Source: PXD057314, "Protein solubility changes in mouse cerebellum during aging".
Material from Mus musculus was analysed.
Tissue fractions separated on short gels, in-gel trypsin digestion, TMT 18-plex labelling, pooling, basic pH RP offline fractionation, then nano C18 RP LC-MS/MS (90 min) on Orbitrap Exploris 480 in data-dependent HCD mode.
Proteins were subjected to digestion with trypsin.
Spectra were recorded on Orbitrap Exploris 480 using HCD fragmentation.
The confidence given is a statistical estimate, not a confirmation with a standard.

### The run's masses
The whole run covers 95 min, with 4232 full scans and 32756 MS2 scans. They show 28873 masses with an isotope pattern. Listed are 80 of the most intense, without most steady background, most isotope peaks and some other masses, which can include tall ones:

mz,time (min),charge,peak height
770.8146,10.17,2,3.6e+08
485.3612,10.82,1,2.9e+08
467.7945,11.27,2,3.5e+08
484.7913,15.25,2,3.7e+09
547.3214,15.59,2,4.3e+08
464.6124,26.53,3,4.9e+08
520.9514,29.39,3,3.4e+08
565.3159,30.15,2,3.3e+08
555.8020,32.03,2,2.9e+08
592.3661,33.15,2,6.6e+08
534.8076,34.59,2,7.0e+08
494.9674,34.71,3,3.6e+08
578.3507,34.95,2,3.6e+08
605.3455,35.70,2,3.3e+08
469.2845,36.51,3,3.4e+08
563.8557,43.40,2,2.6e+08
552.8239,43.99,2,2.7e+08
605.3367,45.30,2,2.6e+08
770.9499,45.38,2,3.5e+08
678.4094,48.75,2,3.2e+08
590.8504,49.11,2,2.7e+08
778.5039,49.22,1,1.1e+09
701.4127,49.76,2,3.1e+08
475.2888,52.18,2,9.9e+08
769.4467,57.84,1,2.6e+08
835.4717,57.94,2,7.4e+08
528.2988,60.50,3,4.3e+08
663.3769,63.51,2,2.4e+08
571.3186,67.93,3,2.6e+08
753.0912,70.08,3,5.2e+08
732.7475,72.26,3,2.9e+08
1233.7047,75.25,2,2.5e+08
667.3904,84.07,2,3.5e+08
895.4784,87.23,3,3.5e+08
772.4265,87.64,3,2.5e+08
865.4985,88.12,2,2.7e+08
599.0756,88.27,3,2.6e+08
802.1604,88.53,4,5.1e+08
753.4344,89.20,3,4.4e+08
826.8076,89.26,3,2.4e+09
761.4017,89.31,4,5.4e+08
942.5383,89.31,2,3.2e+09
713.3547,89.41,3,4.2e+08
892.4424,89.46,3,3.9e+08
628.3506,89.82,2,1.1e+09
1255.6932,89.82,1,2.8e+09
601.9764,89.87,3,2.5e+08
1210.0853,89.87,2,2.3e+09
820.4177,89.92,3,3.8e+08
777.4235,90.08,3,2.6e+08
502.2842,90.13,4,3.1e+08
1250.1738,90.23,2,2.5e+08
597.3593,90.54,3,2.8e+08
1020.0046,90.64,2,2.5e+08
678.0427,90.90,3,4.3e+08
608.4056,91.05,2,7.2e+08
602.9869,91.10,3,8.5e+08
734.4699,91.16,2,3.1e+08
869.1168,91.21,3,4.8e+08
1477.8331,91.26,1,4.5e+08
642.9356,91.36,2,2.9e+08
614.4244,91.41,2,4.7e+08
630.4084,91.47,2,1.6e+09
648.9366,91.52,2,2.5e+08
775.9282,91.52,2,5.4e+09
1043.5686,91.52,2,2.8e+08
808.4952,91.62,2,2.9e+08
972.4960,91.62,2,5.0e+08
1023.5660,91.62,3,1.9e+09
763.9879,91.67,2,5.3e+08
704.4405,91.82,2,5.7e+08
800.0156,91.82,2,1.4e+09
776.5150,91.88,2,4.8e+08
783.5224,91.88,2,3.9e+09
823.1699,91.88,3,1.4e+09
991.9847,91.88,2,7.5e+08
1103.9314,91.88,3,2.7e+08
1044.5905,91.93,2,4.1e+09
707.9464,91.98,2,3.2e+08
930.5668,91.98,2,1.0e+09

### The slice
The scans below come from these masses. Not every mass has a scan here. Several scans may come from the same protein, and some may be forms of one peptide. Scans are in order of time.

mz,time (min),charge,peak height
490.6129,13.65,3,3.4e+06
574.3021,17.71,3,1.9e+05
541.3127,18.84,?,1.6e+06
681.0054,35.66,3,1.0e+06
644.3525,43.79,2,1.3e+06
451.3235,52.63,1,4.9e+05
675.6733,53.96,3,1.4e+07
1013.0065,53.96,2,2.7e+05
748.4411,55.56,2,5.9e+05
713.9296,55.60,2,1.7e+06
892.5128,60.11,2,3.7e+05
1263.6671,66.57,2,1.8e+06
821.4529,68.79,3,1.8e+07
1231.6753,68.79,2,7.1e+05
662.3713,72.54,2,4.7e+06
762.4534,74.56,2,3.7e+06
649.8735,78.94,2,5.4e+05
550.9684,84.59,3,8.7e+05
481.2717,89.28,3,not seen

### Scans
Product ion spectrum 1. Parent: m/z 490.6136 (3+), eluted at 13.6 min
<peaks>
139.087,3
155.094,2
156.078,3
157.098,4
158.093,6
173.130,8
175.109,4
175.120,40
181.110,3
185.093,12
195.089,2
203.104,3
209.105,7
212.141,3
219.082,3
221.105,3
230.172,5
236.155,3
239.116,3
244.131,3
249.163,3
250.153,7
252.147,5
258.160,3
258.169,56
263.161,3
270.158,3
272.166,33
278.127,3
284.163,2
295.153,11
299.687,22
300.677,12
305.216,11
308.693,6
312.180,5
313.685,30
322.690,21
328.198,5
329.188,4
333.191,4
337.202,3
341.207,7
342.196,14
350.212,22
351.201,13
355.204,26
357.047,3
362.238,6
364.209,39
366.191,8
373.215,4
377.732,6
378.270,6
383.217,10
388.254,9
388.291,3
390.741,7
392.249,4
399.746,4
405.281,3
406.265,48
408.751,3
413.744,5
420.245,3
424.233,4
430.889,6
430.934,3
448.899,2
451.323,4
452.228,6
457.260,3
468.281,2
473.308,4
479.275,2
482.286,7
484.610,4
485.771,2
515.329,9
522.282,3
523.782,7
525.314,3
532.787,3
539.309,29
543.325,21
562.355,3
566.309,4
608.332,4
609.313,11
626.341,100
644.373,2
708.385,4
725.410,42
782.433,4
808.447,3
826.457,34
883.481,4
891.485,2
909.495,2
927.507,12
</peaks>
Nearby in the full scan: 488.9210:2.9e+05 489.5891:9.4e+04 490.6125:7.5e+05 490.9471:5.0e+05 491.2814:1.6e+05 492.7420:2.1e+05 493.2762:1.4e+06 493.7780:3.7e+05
Sequence: (tmtpro)-THTTVSGVAHR
Estimated confidence: near certain
Lower-ranked matches: n/a
Source protein: Propionyl-CoA carboxylase beta chain, mitochondrial (Pccb, Q99MN9)
Fragment annotation:
ion	m/z
int GV	157.098
y1-NH3+	158.093
int TT-CO	175.109
y1+	175.120
int AH-CO	181.110
int TT-H2O	185.093
int TT	203.104
int AH	209.105
int HT-H2O	221.105
int HT	239.116
int VSG	244.131
b2-H2O++	263.161
y5++	270.158
b2++	272.166
y2-NH3+	295.153
intact tag	305.216
y2+	312.180
b3-H2O++	313.685
b3++	322.690
b4-H2O++	364.209
y3-NH3+	366.191
b4++	373.215
a1+	378.270
y3+	383.217
b1+	406.265
b5-H2O++	413.744
b6-H2O++	457.260
y4+	482.286
precursor-H2O+++	484.610
b7-H2O++	485.771
a2+	515.329
y5-NH3+	522.282
y10-H2O++	523.782
b2-H2O+	525.314
y10++	532.787
y5+	539.309
b2+	543.325
y6-H2O+	608.332
y6-NH3+	609.313
y6+	626.341
b3+	644.373
y7-NH3+	708.385
y7+	725.410
y8-H2O+	808.447
y8+	826.457
y9-H2O+	909.495
y9+	927.507

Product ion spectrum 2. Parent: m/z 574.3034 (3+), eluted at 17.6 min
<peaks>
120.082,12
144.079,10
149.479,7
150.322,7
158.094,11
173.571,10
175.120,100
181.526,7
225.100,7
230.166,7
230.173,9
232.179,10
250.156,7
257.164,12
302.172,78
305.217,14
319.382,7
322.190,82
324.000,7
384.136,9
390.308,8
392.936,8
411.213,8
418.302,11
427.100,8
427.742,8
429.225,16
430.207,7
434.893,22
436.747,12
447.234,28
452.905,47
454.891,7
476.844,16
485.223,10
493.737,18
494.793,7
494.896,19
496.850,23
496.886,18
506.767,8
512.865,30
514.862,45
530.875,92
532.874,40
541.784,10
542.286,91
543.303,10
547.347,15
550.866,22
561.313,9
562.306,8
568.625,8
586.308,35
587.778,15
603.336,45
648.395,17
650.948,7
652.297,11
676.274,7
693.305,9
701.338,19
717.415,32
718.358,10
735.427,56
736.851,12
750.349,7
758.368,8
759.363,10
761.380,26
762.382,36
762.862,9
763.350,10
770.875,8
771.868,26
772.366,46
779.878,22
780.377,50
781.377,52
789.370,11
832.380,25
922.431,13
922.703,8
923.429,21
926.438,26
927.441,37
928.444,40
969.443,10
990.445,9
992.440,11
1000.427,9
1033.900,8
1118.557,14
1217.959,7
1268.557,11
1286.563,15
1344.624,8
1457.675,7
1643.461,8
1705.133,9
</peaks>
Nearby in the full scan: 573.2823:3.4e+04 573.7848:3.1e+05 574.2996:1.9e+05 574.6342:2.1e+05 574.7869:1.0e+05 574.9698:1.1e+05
Sequence: (tmtpro)-IETSHMDGTNRR
Estimated confidence: very likely
Lower-ranked matches: n/a
Source protein: Nidogen-1 (Nid1, P10493)
Fragment annotation:
ion	m/z
y1-NH3+	158.094
y1+	175.120
y5++	302.172
intact tag	305.217
int HMD	384.136
a1+	390.308
b1+	418.302
b5-H2O++	427.742
int GTNR	429.225
b5++	436.747
y8-NH3++	485.223
y8++	493.737
b2+	547.347
precursor-NH3+++	568.625
y5-NH3+	586.308
y10++	587.778
y5+	603.336
b3+	648.395
y11++	652.297
y6-NH3+	701.338
b4-H2O+	717.415
y6+	718.358
b4+	735.427
y7-NH3+	832.380
y8-NH3+	969.443
b7+	1118.557
y11-NH3+	1286.563

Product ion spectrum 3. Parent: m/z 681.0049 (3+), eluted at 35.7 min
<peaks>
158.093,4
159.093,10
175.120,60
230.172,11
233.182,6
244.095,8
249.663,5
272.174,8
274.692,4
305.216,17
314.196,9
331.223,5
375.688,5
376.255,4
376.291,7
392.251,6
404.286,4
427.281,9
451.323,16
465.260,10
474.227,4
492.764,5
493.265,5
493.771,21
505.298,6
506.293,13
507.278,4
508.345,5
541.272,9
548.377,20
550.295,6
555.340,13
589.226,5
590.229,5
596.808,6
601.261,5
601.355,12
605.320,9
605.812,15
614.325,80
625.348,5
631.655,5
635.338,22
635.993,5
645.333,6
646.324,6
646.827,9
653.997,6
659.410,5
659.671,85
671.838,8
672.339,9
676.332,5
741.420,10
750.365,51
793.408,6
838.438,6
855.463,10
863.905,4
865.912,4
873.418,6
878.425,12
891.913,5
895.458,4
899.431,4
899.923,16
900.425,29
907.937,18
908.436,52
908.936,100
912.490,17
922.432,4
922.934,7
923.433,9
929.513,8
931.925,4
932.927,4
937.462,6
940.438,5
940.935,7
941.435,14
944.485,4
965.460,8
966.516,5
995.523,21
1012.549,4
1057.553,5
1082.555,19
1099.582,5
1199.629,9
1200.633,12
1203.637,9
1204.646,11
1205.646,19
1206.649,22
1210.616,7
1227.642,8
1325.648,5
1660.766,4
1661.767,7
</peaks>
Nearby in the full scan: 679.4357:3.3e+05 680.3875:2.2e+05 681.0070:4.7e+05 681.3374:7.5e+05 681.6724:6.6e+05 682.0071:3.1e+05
Sequence: (tmtpro)-SNEDQSM(ox)GNWQIRR
Estimated confidence: near certain
Lower-ranked matches: n/a
Source protein: Prelamin-A/C (Lmna, P48678)
Fragment annotation:
ion	m/z
y1-NH3+	158.093
imm. W	159.093
y1+	175.120
intact tag	305.216
y2-NH3+	314.196
y2+	331.223
b1+	392.251
y3-NH3+	427.281
y7++	465.260
b2+	506.293
y4-NH3+	555.340
y10-CH4SO++	614.325
b3+	635.338
y10++	646.324
y10++ 13C	646.827
precursor-CH4SO+++	659.671
y5-NH3+	741.420
b4+	750.365
y6-NH3+	855.463
b5+	878.425
y7-NH3+	912.490
y7+	929.513
a6+	937.462
b6+	965.460
y8-CH4SO+	1012.549
y9-CH4SO+	1099.582
y10-CH4SO+	1227.642

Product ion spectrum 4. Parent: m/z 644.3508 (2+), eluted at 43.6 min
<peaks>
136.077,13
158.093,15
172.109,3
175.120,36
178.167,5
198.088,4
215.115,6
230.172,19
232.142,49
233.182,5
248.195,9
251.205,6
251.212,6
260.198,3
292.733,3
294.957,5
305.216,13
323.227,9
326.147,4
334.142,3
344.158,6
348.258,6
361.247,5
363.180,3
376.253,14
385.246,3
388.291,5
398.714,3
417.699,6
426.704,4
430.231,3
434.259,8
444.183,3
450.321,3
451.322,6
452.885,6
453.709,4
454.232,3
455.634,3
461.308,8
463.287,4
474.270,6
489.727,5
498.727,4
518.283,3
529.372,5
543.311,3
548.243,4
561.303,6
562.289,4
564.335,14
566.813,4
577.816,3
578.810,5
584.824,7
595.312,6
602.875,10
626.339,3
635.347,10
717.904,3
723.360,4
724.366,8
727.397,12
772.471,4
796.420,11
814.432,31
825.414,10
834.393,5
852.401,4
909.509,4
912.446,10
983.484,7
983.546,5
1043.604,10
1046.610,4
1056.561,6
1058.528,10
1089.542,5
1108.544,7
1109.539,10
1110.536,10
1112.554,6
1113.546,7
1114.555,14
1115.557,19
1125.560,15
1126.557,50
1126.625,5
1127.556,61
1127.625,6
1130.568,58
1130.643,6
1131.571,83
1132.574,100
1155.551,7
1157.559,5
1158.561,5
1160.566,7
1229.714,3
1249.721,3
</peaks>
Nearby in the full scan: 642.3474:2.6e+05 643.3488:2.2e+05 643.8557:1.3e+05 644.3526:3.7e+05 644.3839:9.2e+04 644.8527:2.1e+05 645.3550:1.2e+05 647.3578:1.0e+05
Sequence: (tmtpro)-ASTYSLEGR
Estimated confidence: near certain
Lower-ranked matches: n/a
Source protein: NHS-like protein 1 (Nhsl1, Q8CAF4)
Fragment annotation:
ion	m/z
imm. Y	136.077
y1-NH3+	158.093
y1+	175.120
y2-NH3+	215.115
y2+	232.142
intact tag	305.216
y3-NH3+	344.158
a1+	348.258
b1+	376.253
b2+	463.287
y4+	474.270
y5+	561.303
b3+	564.335
precursor-H2O++	635.347
y6+	724.366
b4+	727.397
b5-H2O+	796.420
b5+	814.432
y7+	825.414
b6-H2O+	909.509
y8+	912.446
b7+	1056.561

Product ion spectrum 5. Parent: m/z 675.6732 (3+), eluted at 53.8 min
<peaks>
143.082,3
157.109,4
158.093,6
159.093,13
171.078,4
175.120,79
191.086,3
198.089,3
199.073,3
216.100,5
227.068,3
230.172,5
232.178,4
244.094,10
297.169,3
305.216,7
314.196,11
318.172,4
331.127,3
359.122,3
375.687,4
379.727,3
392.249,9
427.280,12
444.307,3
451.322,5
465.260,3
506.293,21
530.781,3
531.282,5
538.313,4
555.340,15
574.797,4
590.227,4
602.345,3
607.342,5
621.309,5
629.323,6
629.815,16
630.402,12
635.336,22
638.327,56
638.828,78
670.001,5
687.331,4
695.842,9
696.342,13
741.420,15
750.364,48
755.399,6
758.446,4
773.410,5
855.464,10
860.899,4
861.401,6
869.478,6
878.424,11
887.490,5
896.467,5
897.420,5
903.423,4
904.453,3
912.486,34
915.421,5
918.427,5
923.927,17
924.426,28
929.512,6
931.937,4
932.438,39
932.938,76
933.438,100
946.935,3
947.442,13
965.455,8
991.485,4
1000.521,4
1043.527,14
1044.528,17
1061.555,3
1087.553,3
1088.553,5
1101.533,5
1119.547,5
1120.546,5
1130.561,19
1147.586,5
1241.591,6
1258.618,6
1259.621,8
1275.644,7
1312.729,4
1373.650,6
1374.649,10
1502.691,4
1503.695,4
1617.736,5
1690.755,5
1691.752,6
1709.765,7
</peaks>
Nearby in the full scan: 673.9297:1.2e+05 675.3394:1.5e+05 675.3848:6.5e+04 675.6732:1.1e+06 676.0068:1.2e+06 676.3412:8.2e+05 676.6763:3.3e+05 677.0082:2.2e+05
Against scan 3, the neutral mass is about 16.00 Da lighter. The peaks in common include scan 3's b2+, b3+, b4+, b5+, b6+, y1+, y7+ and y7++. Shifted by that mass, divided by the ion's charge: scan 3's y10++ to 638.327.
Sequence: (tmtpro)-SNEDQSMGNWQIRR
Estimated confidence: near certain
Lower-ranked matches: n/a
Source protein: Prelamin-A/C (Lmna, P48678)
Fragment annotation:
ion	m/z
y1-H2O+	157.109
y1-NH3+	158.093
imm. W	159.093
y1+	175.120
int QS-H2O	198.089
int QS	216.100
int NE	244.094
intact tag	305.216
y2-NH3+	314.196
int DQS	331.127
int NED	359.122
y5++	379.727
b1+	392.249
y3-NH3+	427.280
y3+	444.307
y7++	465.260
b2+	506.293
y8++	530.781
y4-NH3+	555.340
a3+	607.342
y10-H2O++	629.323
y10-NH3++	629.815
b3+	635.336
y10++	638.327
y10++ 13C	638.828
precursor-NH3+++	670.001
y11-NH3++	687.331
y11++	695.842
y11++ 13C	696.342
y5-NH3+	741.420
b4+	750.364
y5+	758.446
y6-NH3+	855.464
b5-NH3+	861.401
b5+	878.424
y7-NH3+	912.486
y7+	929.512
b6-H2O+	947.442
b6+	965.455
y8-NH3+	1043.527
y8-NH3+ 13C	1044.528
y9-NH3+	1130.561
y9+	1147.586
y10-NH3+	1258.618
y10-NH3+ 13C	1259.621
y10+	1275.644
y11-NH3+	1373.650
y11-NH3+ 13C	1374.649
y12-NH3+	1502.691
y12-NH3+ 13C	1503.695

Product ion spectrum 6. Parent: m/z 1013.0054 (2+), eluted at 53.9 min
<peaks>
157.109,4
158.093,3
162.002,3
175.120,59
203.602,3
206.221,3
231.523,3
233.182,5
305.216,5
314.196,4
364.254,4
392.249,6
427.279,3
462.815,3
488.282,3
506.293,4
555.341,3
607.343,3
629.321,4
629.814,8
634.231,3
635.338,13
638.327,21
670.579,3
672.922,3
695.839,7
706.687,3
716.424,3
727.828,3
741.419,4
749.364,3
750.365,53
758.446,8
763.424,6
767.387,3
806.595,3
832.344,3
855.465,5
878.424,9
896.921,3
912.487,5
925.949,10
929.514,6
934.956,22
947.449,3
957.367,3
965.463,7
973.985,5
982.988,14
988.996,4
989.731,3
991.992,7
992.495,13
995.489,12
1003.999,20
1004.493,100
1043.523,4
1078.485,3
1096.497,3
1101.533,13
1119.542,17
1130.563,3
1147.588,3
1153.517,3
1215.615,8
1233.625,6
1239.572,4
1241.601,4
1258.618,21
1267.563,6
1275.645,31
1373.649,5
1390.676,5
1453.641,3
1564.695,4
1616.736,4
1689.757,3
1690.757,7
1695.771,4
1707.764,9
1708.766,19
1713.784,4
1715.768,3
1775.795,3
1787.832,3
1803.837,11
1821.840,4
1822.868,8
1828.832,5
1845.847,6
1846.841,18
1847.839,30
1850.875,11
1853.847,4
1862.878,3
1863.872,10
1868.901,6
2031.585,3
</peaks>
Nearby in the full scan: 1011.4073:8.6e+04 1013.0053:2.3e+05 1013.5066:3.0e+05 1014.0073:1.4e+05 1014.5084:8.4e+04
The same neutral mass as scan 5, at another charge and at about the same time. The peaks in common include scan 5's b6+, y1+, y5+, y7+, y9+, y10+, y10++ and y11++.
Sequence: (tmtpro)-SNEDQSMGNWQIRR
Estimated confidence: near certain
Lower-ranked matches: n/a
Source protein: Prelamin-A/C (Lmna, P48678)
Fragment annotation:
ion	m/z
y1-H2O+	157.109
y1-NH3+	158.093
y1+	175.120
intact tag	305.216
y2-NH3+	314.196
a1+	364.254
b1+	392.249
y3-NH3+	427.279
b2-H2O+	488.282
b2+	506.293
y4-NH3+	555.341
a3+	607.343
y10-H2O++	629.321
y10-NH3++	629.814
b3+	635.338
y10++	638.327
y11++	695.839
y5-NH3+	741.419
b4+	750.365
y5+	758.446
y6-NH3+	855.465
b5+	878.424
y7-NH3+	912.487
b13++	925.949
y7+	929.514
b6-H2O+	947.449
b6+	965.463
precursor-H2O++	1003.999
precursor-NH3++	1004.493
y8-NH3+	1043.523
b7-H2O+	1078.485
b7+	1096.497
y9-NH3+	1130.563
y9+	1147.588
b8+	1153.517
a9+	1239.572
y10-NH3+	1258.618
b9+	1267.563
y10+	1275.645
y11-NH3+	1373.649
y11+	1390.676
b10+	1453.641
y13-NH3+	1616.736
b13+	1850.875

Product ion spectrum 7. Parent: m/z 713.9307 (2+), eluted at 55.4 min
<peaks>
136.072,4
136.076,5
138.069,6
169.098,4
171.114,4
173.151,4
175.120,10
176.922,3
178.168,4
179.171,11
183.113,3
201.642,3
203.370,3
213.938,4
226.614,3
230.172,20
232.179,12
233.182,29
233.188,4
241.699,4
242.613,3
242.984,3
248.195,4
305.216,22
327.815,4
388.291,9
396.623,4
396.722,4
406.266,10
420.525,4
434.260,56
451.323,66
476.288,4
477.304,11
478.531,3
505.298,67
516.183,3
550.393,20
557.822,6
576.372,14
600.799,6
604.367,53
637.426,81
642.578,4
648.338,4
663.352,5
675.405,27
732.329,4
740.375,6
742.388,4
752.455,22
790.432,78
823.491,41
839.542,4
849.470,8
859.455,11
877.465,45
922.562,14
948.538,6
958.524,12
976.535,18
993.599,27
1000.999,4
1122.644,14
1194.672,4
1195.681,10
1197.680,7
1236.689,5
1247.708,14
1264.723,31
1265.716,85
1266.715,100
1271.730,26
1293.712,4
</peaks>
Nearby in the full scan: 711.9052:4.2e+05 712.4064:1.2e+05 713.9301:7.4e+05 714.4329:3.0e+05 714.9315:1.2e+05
Sequence: (tmtpro)-EATPSSVK(tmtpro)
Estimated confidence: very likely
Lower-ranked matches: n/a
Source protein: P2Y purinoceptor 13 (P2ry13, Q9D8I2)
Fragment annotation:
ion	m/z
intact tag	305.216
a1+	406.266
b1+	434.260
y1+	451.323
a2+	477.304
b2+	505.298
y2+	550.393
y3+	637.426
b5+	790.432
a6+	849.470
b6-H2O+	859.455
b6+	877.465
y6+	922.562
a7+	948.538
b7-H2O+	958.524
b7+	976.535
y7+	993.599

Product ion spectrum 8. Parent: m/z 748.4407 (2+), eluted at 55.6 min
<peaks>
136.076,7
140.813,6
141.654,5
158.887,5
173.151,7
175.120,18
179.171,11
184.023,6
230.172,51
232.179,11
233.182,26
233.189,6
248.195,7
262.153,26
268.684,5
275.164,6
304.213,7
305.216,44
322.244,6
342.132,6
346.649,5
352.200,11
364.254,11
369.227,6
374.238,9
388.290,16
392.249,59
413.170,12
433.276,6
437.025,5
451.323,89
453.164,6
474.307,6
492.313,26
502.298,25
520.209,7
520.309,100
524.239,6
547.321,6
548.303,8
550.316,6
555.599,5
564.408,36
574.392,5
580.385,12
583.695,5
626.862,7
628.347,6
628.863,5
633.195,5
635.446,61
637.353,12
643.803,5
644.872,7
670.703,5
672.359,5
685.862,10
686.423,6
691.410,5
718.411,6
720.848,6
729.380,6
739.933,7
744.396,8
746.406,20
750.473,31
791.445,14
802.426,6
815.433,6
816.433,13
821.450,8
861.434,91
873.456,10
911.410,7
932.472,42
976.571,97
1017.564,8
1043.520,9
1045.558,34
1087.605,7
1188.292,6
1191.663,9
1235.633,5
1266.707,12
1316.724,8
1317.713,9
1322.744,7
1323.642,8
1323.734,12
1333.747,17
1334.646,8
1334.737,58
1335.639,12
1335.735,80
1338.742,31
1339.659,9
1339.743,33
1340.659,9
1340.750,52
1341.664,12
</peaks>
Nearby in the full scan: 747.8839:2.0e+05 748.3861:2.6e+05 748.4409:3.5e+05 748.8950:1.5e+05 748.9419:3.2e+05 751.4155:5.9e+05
Sequence: (tmtpro)-SQPEDALK(tmtpro)
Estimated confidence: near certain
Lower-ranked matches: n/a
Source protein: Sickle tail protein (Skt, A2AQ25)
Fragment annotation:
ion	m/z
intact tag	305.216
int PED	342.132
a1+	364.254
b1+	392.249
int PEDA	413.170
y1+	451.323
a2+	492.313
b2-H2O+	502.298
b2+	520.309
y2+	564.408
y3+	635.446
a4+	718.411
b4-NH3+	729.380
precursor-NH3++	739.933
b4+	746.406
y4+	750.473
b5+	861.434
b6+	932.472
y6+	976.571
a7+	1017.564
b7+	1045.558
y7-NH3+	1087.605

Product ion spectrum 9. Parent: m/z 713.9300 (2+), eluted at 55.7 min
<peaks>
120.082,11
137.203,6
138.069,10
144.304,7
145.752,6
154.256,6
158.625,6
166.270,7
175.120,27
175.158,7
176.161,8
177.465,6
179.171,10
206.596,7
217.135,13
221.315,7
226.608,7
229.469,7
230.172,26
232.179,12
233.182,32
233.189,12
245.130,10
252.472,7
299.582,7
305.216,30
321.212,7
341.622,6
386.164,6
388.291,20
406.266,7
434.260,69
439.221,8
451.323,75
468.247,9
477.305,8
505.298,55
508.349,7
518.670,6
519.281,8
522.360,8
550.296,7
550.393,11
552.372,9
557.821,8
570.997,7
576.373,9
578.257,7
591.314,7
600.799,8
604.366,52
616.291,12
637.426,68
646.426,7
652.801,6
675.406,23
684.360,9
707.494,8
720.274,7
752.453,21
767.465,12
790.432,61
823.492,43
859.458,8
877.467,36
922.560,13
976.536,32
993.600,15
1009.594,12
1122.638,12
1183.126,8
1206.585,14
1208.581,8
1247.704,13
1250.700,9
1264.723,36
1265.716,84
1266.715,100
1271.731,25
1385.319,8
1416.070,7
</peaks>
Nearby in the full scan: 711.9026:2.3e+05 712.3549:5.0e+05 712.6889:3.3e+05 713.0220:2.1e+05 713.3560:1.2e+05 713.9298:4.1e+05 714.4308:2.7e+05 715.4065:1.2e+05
The same precursor as scan 7 and at about the same time. Shared peaks include that scan's b5+, b6+, b7+, y1+, y2+, y3+, y6+ and y7+.
Sequence: (tmtpro)-EATPSSVK(tmtpro)
Estimated confidence: very likely
Lower-ranked matches: n/a
Source protein: P2Y purinoceptor 13 (P2ry13, Q9D8I2)
Fragment annotation:
ion	m/z
intact tag	305.216
a1+	406.266
b1+	434.260
y1+	451.323
a2+	477.305
b2+	505.298
y2+	550.393
y3+	637.426
b5+	790.432
b6-H2O+	859.458
b6+	877.467
y6+	922.560
b7+	976.536
y7+	993.600

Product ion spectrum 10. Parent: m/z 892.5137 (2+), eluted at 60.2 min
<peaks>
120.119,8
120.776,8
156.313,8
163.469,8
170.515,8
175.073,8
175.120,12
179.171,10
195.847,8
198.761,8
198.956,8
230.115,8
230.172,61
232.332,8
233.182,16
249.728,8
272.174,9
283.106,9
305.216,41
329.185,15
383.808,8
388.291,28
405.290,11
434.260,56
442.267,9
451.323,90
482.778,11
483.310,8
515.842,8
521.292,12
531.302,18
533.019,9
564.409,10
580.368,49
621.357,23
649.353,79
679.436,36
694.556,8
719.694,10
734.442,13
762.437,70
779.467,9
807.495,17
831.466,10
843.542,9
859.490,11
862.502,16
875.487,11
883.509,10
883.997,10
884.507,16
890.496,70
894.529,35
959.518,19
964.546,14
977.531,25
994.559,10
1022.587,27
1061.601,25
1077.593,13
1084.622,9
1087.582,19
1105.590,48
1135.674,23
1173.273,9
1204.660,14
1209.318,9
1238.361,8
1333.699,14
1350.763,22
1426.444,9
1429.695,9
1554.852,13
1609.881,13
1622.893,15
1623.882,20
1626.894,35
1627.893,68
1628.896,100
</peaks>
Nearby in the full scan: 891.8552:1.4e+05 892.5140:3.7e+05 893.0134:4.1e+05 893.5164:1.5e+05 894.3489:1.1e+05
Sequence: (tmtpro)-ESQLQSQVEK(tmtpro)
Estimated confidence: near certain
Lower-ranked matches: n/a
Source protein: Golgin subfamily A member 4 (Golga4, Q91VW5)
Fragment annotation:
ion	m/z
intact tag	305.216
int SQL	329.185
b1+	434.260
y1+	451.323
b2+	521.292
y2+	580.368
a3+	621.357
b3+	649.353
y3+	679.436
a4+	734.442
b4+	762.437
y4+	807.495
a5+	862.502
precursor-H2O++	883.509
precursor-NH3++	883.997
precursor-NH3++ 13C	884.507
b5+	890.496
y5+	894.529
b6-H2O+	959.518
b6+	977.531
y6+	1022.587
a7+	1077.593
b7-H2O+	1087.582
b7+	1105.590
y7+	1135.674
b8+	1204.660
b9+	1333.699
y9+	1350.763

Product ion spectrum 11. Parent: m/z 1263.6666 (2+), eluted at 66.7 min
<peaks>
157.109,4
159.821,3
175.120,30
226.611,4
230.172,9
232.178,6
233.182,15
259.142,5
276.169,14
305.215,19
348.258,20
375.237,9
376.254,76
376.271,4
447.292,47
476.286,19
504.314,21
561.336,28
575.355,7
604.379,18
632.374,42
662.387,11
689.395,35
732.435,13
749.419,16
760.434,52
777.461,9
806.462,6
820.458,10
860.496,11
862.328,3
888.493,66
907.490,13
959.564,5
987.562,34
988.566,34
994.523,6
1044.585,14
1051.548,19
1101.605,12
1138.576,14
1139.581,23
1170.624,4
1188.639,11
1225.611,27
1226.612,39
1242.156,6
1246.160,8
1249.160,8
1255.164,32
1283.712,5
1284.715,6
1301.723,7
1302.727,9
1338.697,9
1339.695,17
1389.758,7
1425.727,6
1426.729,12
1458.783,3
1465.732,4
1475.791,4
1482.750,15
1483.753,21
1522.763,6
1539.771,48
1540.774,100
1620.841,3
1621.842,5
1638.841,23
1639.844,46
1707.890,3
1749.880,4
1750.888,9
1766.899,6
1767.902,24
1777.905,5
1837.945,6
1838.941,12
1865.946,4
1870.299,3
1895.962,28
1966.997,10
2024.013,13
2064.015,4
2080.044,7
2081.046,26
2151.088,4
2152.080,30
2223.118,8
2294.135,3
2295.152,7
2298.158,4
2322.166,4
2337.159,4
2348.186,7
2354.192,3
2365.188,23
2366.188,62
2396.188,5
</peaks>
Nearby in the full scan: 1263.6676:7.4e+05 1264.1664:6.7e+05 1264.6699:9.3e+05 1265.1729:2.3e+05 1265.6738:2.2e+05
Sequence: (tmtpro)-AAGGAGAQVGGSISSGSSASSVTVTR
Estimated confidence: near certain
Lower-ranked matches: n/a
Source protein: Prelamin-A/C (Lmna, P48678)
Fragment annotation:
ion	m/z
y1-H2O+	157.109
y1+	175.120
y2-NH3+	259.142
y2+	276.169
intact tag	305.215
a1+	348.258
y3+	375.237
b1+	376.254
b2+	447.292
y4+	476.286
b3+	504.314
b4+	561.336
y5+	575.355
a5+	604.379
b5+	632.374
y6+	662.387
b6+	689.395
a7+	732.435
y7+	749.419
b7+	760.434
y8+	820.458
a8+	860.496
b8+	888.493
y9+	907.490
a9+	959.564
b9+	987.562
b9+ 13C	988.566
y10+	994.523
b10+	1044.585
y11+	1051.548
b11+	1101.605
y12+	1138.576
b12-H2O+	1170.624
b12+	1188.639
y13+	1225.611
y13+ 13C	1226.612
precursor-NH3++	1255.164
b13-H2O+	1283.712
b13-H2O+ 13C	1284.715
b13+	1301.723
b13+ 13C	1302.727
y14+	1338.697
y15+	1425.727
y16-NH3+	1465.732
b15+	1475.791
y16+	1482.750
y16+ 13C	1483.753
y17+	1539.771
y18-H2O+	1620.841
y18-H2O+ 13C	1621.842
y18+	1638.841
y19-NH3+	1749.880
y19+	1766.899
b19+	1777.905
y20+	1837.945
y20+ 13C	1838.941
y24+	2080.044
y25+	2151.088
b23+	2152.080

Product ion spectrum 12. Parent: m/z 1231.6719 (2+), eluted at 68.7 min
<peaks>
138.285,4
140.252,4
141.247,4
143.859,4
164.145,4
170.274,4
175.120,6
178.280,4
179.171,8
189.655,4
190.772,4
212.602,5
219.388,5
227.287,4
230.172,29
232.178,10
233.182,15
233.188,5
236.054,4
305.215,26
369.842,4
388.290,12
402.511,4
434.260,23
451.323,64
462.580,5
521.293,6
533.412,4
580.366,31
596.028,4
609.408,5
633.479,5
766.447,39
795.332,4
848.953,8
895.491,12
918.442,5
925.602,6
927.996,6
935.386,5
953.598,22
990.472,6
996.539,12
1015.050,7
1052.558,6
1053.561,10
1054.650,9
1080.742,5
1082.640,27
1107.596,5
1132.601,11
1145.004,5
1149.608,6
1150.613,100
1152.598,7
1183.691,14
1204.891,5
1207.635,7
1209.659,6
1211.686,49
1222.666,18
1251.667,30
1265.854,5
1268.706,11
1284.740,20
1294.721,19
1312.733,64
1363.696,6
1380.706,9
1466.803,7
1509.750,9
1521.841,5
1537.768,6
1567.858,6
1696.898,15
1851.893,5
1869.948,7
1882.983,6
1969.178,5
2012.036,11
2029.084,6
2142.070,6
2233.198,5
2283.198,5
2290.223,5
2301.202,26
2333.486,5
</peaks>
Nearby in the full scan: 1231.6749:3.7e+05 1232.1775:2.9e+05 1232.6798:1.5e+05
Sequence: (tmtpro)-ESK(tmtpro)EETPGTEWEK(tmtpro)
Estimated confidence: near certain
Lower-ranked matches: n/a
Source protein: Clathrin light chain B (Cltb, Q6IRU5)
Fragment annotation:
ion	m/z
intact tag	305.215
b1+	434.260
y1+	451.323
b2+	521.293
y2+	580.366
y3+	766.447
b10++	848.953
y4+	895.491
a3+	925.602
b3+	953.598
y5+	996.539
y12++	1015.050
y6+	1053.561
a4+	1054.650
b4+	1082.640
y7-H2O+	1132.601
y7+	1150.613
a5+	1183.691
b5+	1211.686
precursor-H2O++	1222.666
y8+	1251.667
a6+	1284.740
b6-H2O+	1294.721
b6+	1312.733
y9+	1380.706
b8+	1466.803
y10+	1509.750
b9+	1567.858
b10+	1696.898
b11+	1882.983
b12+	2012.036
y12+	2029.084

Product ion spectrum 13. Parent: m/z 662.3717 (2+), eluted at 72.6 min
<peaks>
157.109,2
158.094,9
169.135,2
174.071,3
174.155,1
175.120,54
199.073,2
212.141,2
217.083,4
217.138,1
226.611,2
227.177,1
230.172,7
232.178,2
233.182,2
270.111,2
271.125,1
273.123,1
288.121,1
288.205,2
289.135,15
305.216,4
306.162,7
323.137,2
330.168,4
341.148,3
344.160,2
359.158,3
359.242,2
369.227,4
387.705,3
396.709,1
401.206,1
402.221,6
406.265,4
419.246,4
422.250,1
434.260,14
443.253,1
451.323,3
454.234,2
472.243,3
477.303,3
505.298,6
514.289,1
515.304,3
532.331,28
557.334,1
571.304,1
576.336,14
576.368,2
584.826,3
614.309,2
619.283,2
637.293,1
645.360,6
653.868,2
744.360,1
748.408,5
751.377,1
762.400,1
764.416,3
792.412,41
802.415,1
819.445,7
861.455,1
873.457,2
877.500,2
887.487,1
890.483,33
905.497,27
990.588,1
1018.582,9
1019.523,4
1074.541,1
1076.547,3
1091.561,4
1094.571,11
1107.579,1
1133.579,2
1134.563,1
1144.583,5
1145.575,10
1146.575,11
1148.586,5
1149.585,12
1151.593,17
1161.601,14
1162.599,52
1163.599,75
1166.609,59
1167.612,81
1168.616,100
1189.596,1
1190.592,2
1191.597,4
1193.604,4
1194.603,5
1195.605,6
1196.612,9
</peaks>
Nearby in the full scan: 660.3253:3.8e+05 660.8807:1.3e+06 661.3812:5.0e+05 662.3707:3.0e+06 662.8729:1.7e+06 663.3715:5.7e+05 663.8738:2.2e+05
Sequence: (tmtpro)-EAASELLMR
Estimated confidence: near certain
Lower-ranked matches: n/a
Source protein: Spectrin beta chain, non-erythrocytic 1 (Sptbn1, Q62261)
Fragment annotation:
ion	m/z
y1-H2O+	157.109
y1-NH3+	158.094
y1+	175.120
int ASE-H2O	270.111
int ASE	288.121
y2-NH3+	289.135
intact tag	305.216
y2+	306.162
int SEL	330.168
int AASE	359.158
int ASEL	401.206
y3-NH3+	402.221
a1+	406.265
y3+	419.246
b1+	434.260
int SELL	443.253
a2+	477.303
b2+	505.298
y4-NH3+	515.304
y4+	532.331
b3+	576.336
b4-H2O+	645.360
y6+	748.408
a5+	764.416
b5+	792.412
y7-NH3+	802.415
y7+	819.445
y8-NH3+	873.457
a6+	877.500
b6-H2O+	887.487
y8+	890.483
b6+	905.497
a7+	990.588
b7+	1018.582

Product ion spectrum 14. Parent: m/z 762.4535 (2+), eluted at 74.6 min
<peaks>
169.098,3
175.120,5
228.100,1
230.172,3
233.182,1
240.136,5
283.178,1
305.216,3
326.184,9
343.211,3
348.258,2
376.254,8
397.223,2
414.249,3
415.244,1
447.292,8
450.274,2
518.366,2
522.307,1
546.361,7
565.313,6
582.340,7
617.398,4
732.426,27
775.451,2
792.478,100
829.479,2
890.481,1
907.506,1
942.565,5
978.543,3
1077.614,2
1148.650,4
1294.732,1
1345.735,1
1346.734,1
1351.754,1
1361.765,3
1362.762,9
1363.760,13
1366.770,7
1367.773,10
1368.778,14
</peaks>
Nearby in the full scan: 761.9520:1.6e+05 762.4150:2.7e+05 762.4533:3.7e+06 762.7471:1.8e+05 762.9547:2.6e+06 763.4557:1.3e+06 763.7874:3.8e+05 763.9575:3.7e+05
Sequence: (tmtpro)-AAVADPIPAAPAR
Estimated confidence: near certain
Lower-ranked matches: n/a
Source protein: Alpha-tubulin N-acetyltransferase 1 (Atat1, Q8K341)
Fragment annotation:
ion	m/z
int PA	169.098
y1+	175.120
int PAA	240.136
intact tag	305.216
y3-NH3+	326.184
y3+	343.211
a1+	348.258
b1+	376.254
y4-NH3+	397.223
y4+	414.249
b2+	447.292
int PIPAA	450.274
a3+	518.366
b3+	546.361
y6-NH3+	565.313
y6+	582.340
b4+	617.398
b5+	732.426
y8-NH3+	775.451
y8+	792.478
b6+	829.479
y9-NH3+	890.481
y9+	907.506
b7+	942.565
y10+	978.543
y11+	1077.614
y12+	1148.650

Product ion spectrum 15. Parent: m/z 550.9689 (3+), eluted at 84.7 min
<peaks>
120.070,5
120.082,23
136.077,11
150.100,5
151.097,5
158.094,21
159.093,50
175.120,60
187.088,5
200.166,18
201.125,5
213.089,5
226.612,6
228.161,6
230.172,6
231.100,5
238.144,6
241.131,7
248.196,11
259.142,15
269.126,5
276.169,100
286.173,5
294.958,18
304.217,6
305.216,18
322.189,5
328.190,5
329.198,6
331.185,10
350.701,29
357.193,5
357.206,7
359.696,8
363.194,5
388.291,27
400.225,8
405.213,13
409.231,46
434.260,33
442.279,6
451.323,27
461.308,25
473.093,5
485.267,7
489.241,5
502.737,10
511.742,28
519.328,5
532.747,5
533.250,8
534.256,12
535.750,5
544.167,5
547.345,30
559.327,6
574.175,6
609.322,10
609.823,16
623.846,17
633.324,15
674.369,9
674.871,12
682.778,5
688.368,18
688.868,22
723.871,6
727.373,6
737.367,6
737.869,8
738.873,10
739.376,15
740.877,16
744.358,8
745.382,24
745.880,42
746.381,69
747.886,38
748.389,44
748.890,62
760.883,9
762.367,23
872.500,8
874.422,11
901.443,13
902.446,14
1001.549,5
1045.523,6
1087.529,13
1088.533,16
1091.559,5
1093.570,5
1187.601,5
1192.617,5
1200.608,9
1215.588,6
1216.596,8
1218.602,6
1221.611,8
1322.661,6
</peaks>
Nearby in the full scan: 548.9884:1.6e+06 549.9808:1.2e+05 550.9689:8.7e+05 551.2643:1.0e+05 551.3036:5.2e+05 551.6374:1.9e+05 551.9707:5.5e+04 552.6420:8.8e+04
Sequence: (tmtpro)-ELWREVEETR
Estimated confidence: near certain
Lower-ranked matches: n/a
Source protein: Myosin-14 (Myh14, Q6URW6)
Fragment annotation:
ion	m/z
y1-NH3+	158.094
imm. W	159.093
y1+	175.120
y2-NH3+	259.142
y2+	276.169
intact tag	305.216
y3+	405.213
b1+	434.260
y4+	534.256
b2+	547.345
b6++	559.327
y9++	609.322
b7++	623.846
y5+	633.324
b8++	688.368
b8++ 13C	688.868
y6-H2O+	744.358
y6+	762.367
b4-NH3+	872.500
y7-NH3+	901.443
y7-NH3+ 13C	902.446
b5-NH3+	1001.549
y8-NH3+	1087.529
y8-NH3+ 13C	1088.533
y9-NH3+	1200.608

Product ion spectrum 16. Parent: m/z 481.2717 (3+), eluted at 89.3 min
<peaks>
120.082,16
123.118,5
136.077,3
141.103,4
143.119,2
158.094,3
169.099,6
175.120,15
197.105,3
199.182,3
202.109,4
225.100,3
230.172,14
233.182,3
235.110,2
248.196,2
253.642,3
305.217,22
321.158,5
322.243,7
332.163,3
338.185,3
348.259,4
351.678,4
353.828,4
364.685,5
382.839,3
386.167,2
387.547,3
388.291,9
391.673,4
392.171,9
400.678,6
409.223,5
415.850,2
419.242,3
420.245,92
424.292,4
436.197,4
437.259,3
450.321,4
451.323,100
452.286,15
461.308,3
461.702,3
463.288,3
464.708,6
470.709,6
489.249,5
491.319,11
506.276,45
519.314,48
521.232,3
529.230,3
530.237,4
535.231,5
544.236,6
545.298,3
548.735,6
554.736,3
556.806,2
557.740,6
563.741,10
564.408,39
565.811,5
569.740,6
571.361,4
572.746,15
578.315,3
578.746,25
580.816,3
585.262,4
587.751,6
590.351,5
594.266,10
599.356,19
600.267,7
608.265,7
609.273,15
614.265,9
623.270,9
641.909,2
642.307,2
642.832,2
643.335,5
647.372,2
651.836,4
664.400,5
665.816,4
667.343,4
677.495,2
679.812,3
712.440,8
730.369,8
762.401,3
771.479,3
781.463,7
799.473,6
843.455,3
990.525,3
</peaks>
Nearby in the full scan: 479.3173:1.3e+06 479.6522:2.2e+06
Sequence: (tmtpro)-FFLSHPAYR
Estimated confidence: near certain
Lower-ranked matches: n/a
Source protein: Dynamin-2 (Dnm2, P39054) (or a close relative)
Fragment annotation:
ion	m/z
imm. F	120.082
imm. Y	136.077
y1-NH3+	158.094
y1+	175.120
y4++	253.642
intact tag	305.217
y2-NH3+	321.158
int PAY	332.163
y2+	338.185
y3+	409.223
a1+	424.292
b1+	452.286
y4-NH3+	489.249
y4+	506.276
a2+	571.361
b2+	599.356
y5+	643.335
b3+	712.440
y6+	730.369
a4+	771.479
b4-H2O+	781.463
b4+	799.473
y7+	843.455
y8+	990.525

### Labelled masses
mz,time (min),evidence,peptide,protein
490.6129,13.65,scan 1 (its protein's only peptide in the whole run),(tmtpro)-THTTVSGVAHR,Pccb (rests on one peptide)
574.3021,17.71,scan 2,(tmtpro)-IETSHMDGTNRR,Nid1
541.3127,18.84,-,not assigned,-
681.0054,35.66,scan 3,(tmtpro)-SNEDQSM(ox)GNWQIRR,Lmna
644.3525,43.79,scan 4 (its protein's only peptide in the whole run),(tmtpro)-ASTYSLEGR,Nhsl1 (rests on one peptide)
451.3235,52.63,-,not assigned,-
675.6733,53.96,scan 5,(tmtpro)-SNEDQSMGNWQIRR,Lmna
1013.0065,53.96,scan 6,(tmtpro)-SNEDQSMGNWQIRR,Lmna
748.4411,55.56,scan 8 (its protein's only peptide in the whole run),(tmtpro)-SQPEDALK(tmtpro),Skt (rests on one peptide)
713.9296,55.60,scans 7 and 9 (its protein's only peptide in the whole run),(tmtpro)-EATPSSVK(tmtpro),P2ry13 (rests on one peptide)
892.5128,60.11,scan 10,(tmtpro)-ESQLQSQVEK(tmtpro),Golga4
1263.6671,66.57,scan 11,(tmtpro)-AAGGAGAQVGGSISSGSSASSVTVTR,Lmna
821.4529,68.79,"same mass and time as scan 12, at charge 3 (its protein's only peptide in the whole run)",(tmtpro)-ESK(tmtpro)EETPGTEWEK(tmtpro),Cltb (rests on one peptide)
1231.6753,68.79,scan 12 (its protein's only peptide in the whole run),(tmtpro)-ESK(tmtpro)EETPGTEWEK(tmtpro),Cltb (rests on one peptide)
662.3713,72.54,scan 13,(tmtpro)-EAASELLMR,Sptbn1
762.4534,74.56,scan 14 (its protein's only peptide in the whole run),(tmtpro)-AAVADPIPAAPAR,Atat1 (rests on one peptide)
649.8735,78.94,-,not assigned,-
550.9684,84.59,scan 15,(tmtpro)-ELWREVEETR,Myh14
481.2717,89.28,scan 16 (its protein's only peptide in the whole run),(tmtpro)-FFLSHPAYR,Dnm2 (or a close relative) (rests on one peptide)

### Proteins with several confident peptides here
- Scans 3, 5, 6 and 11: 2 peptides of Prelamin-A/C (Lmna, P48678). These scans cover residues 458-471 and 600-625 of its 665 residues.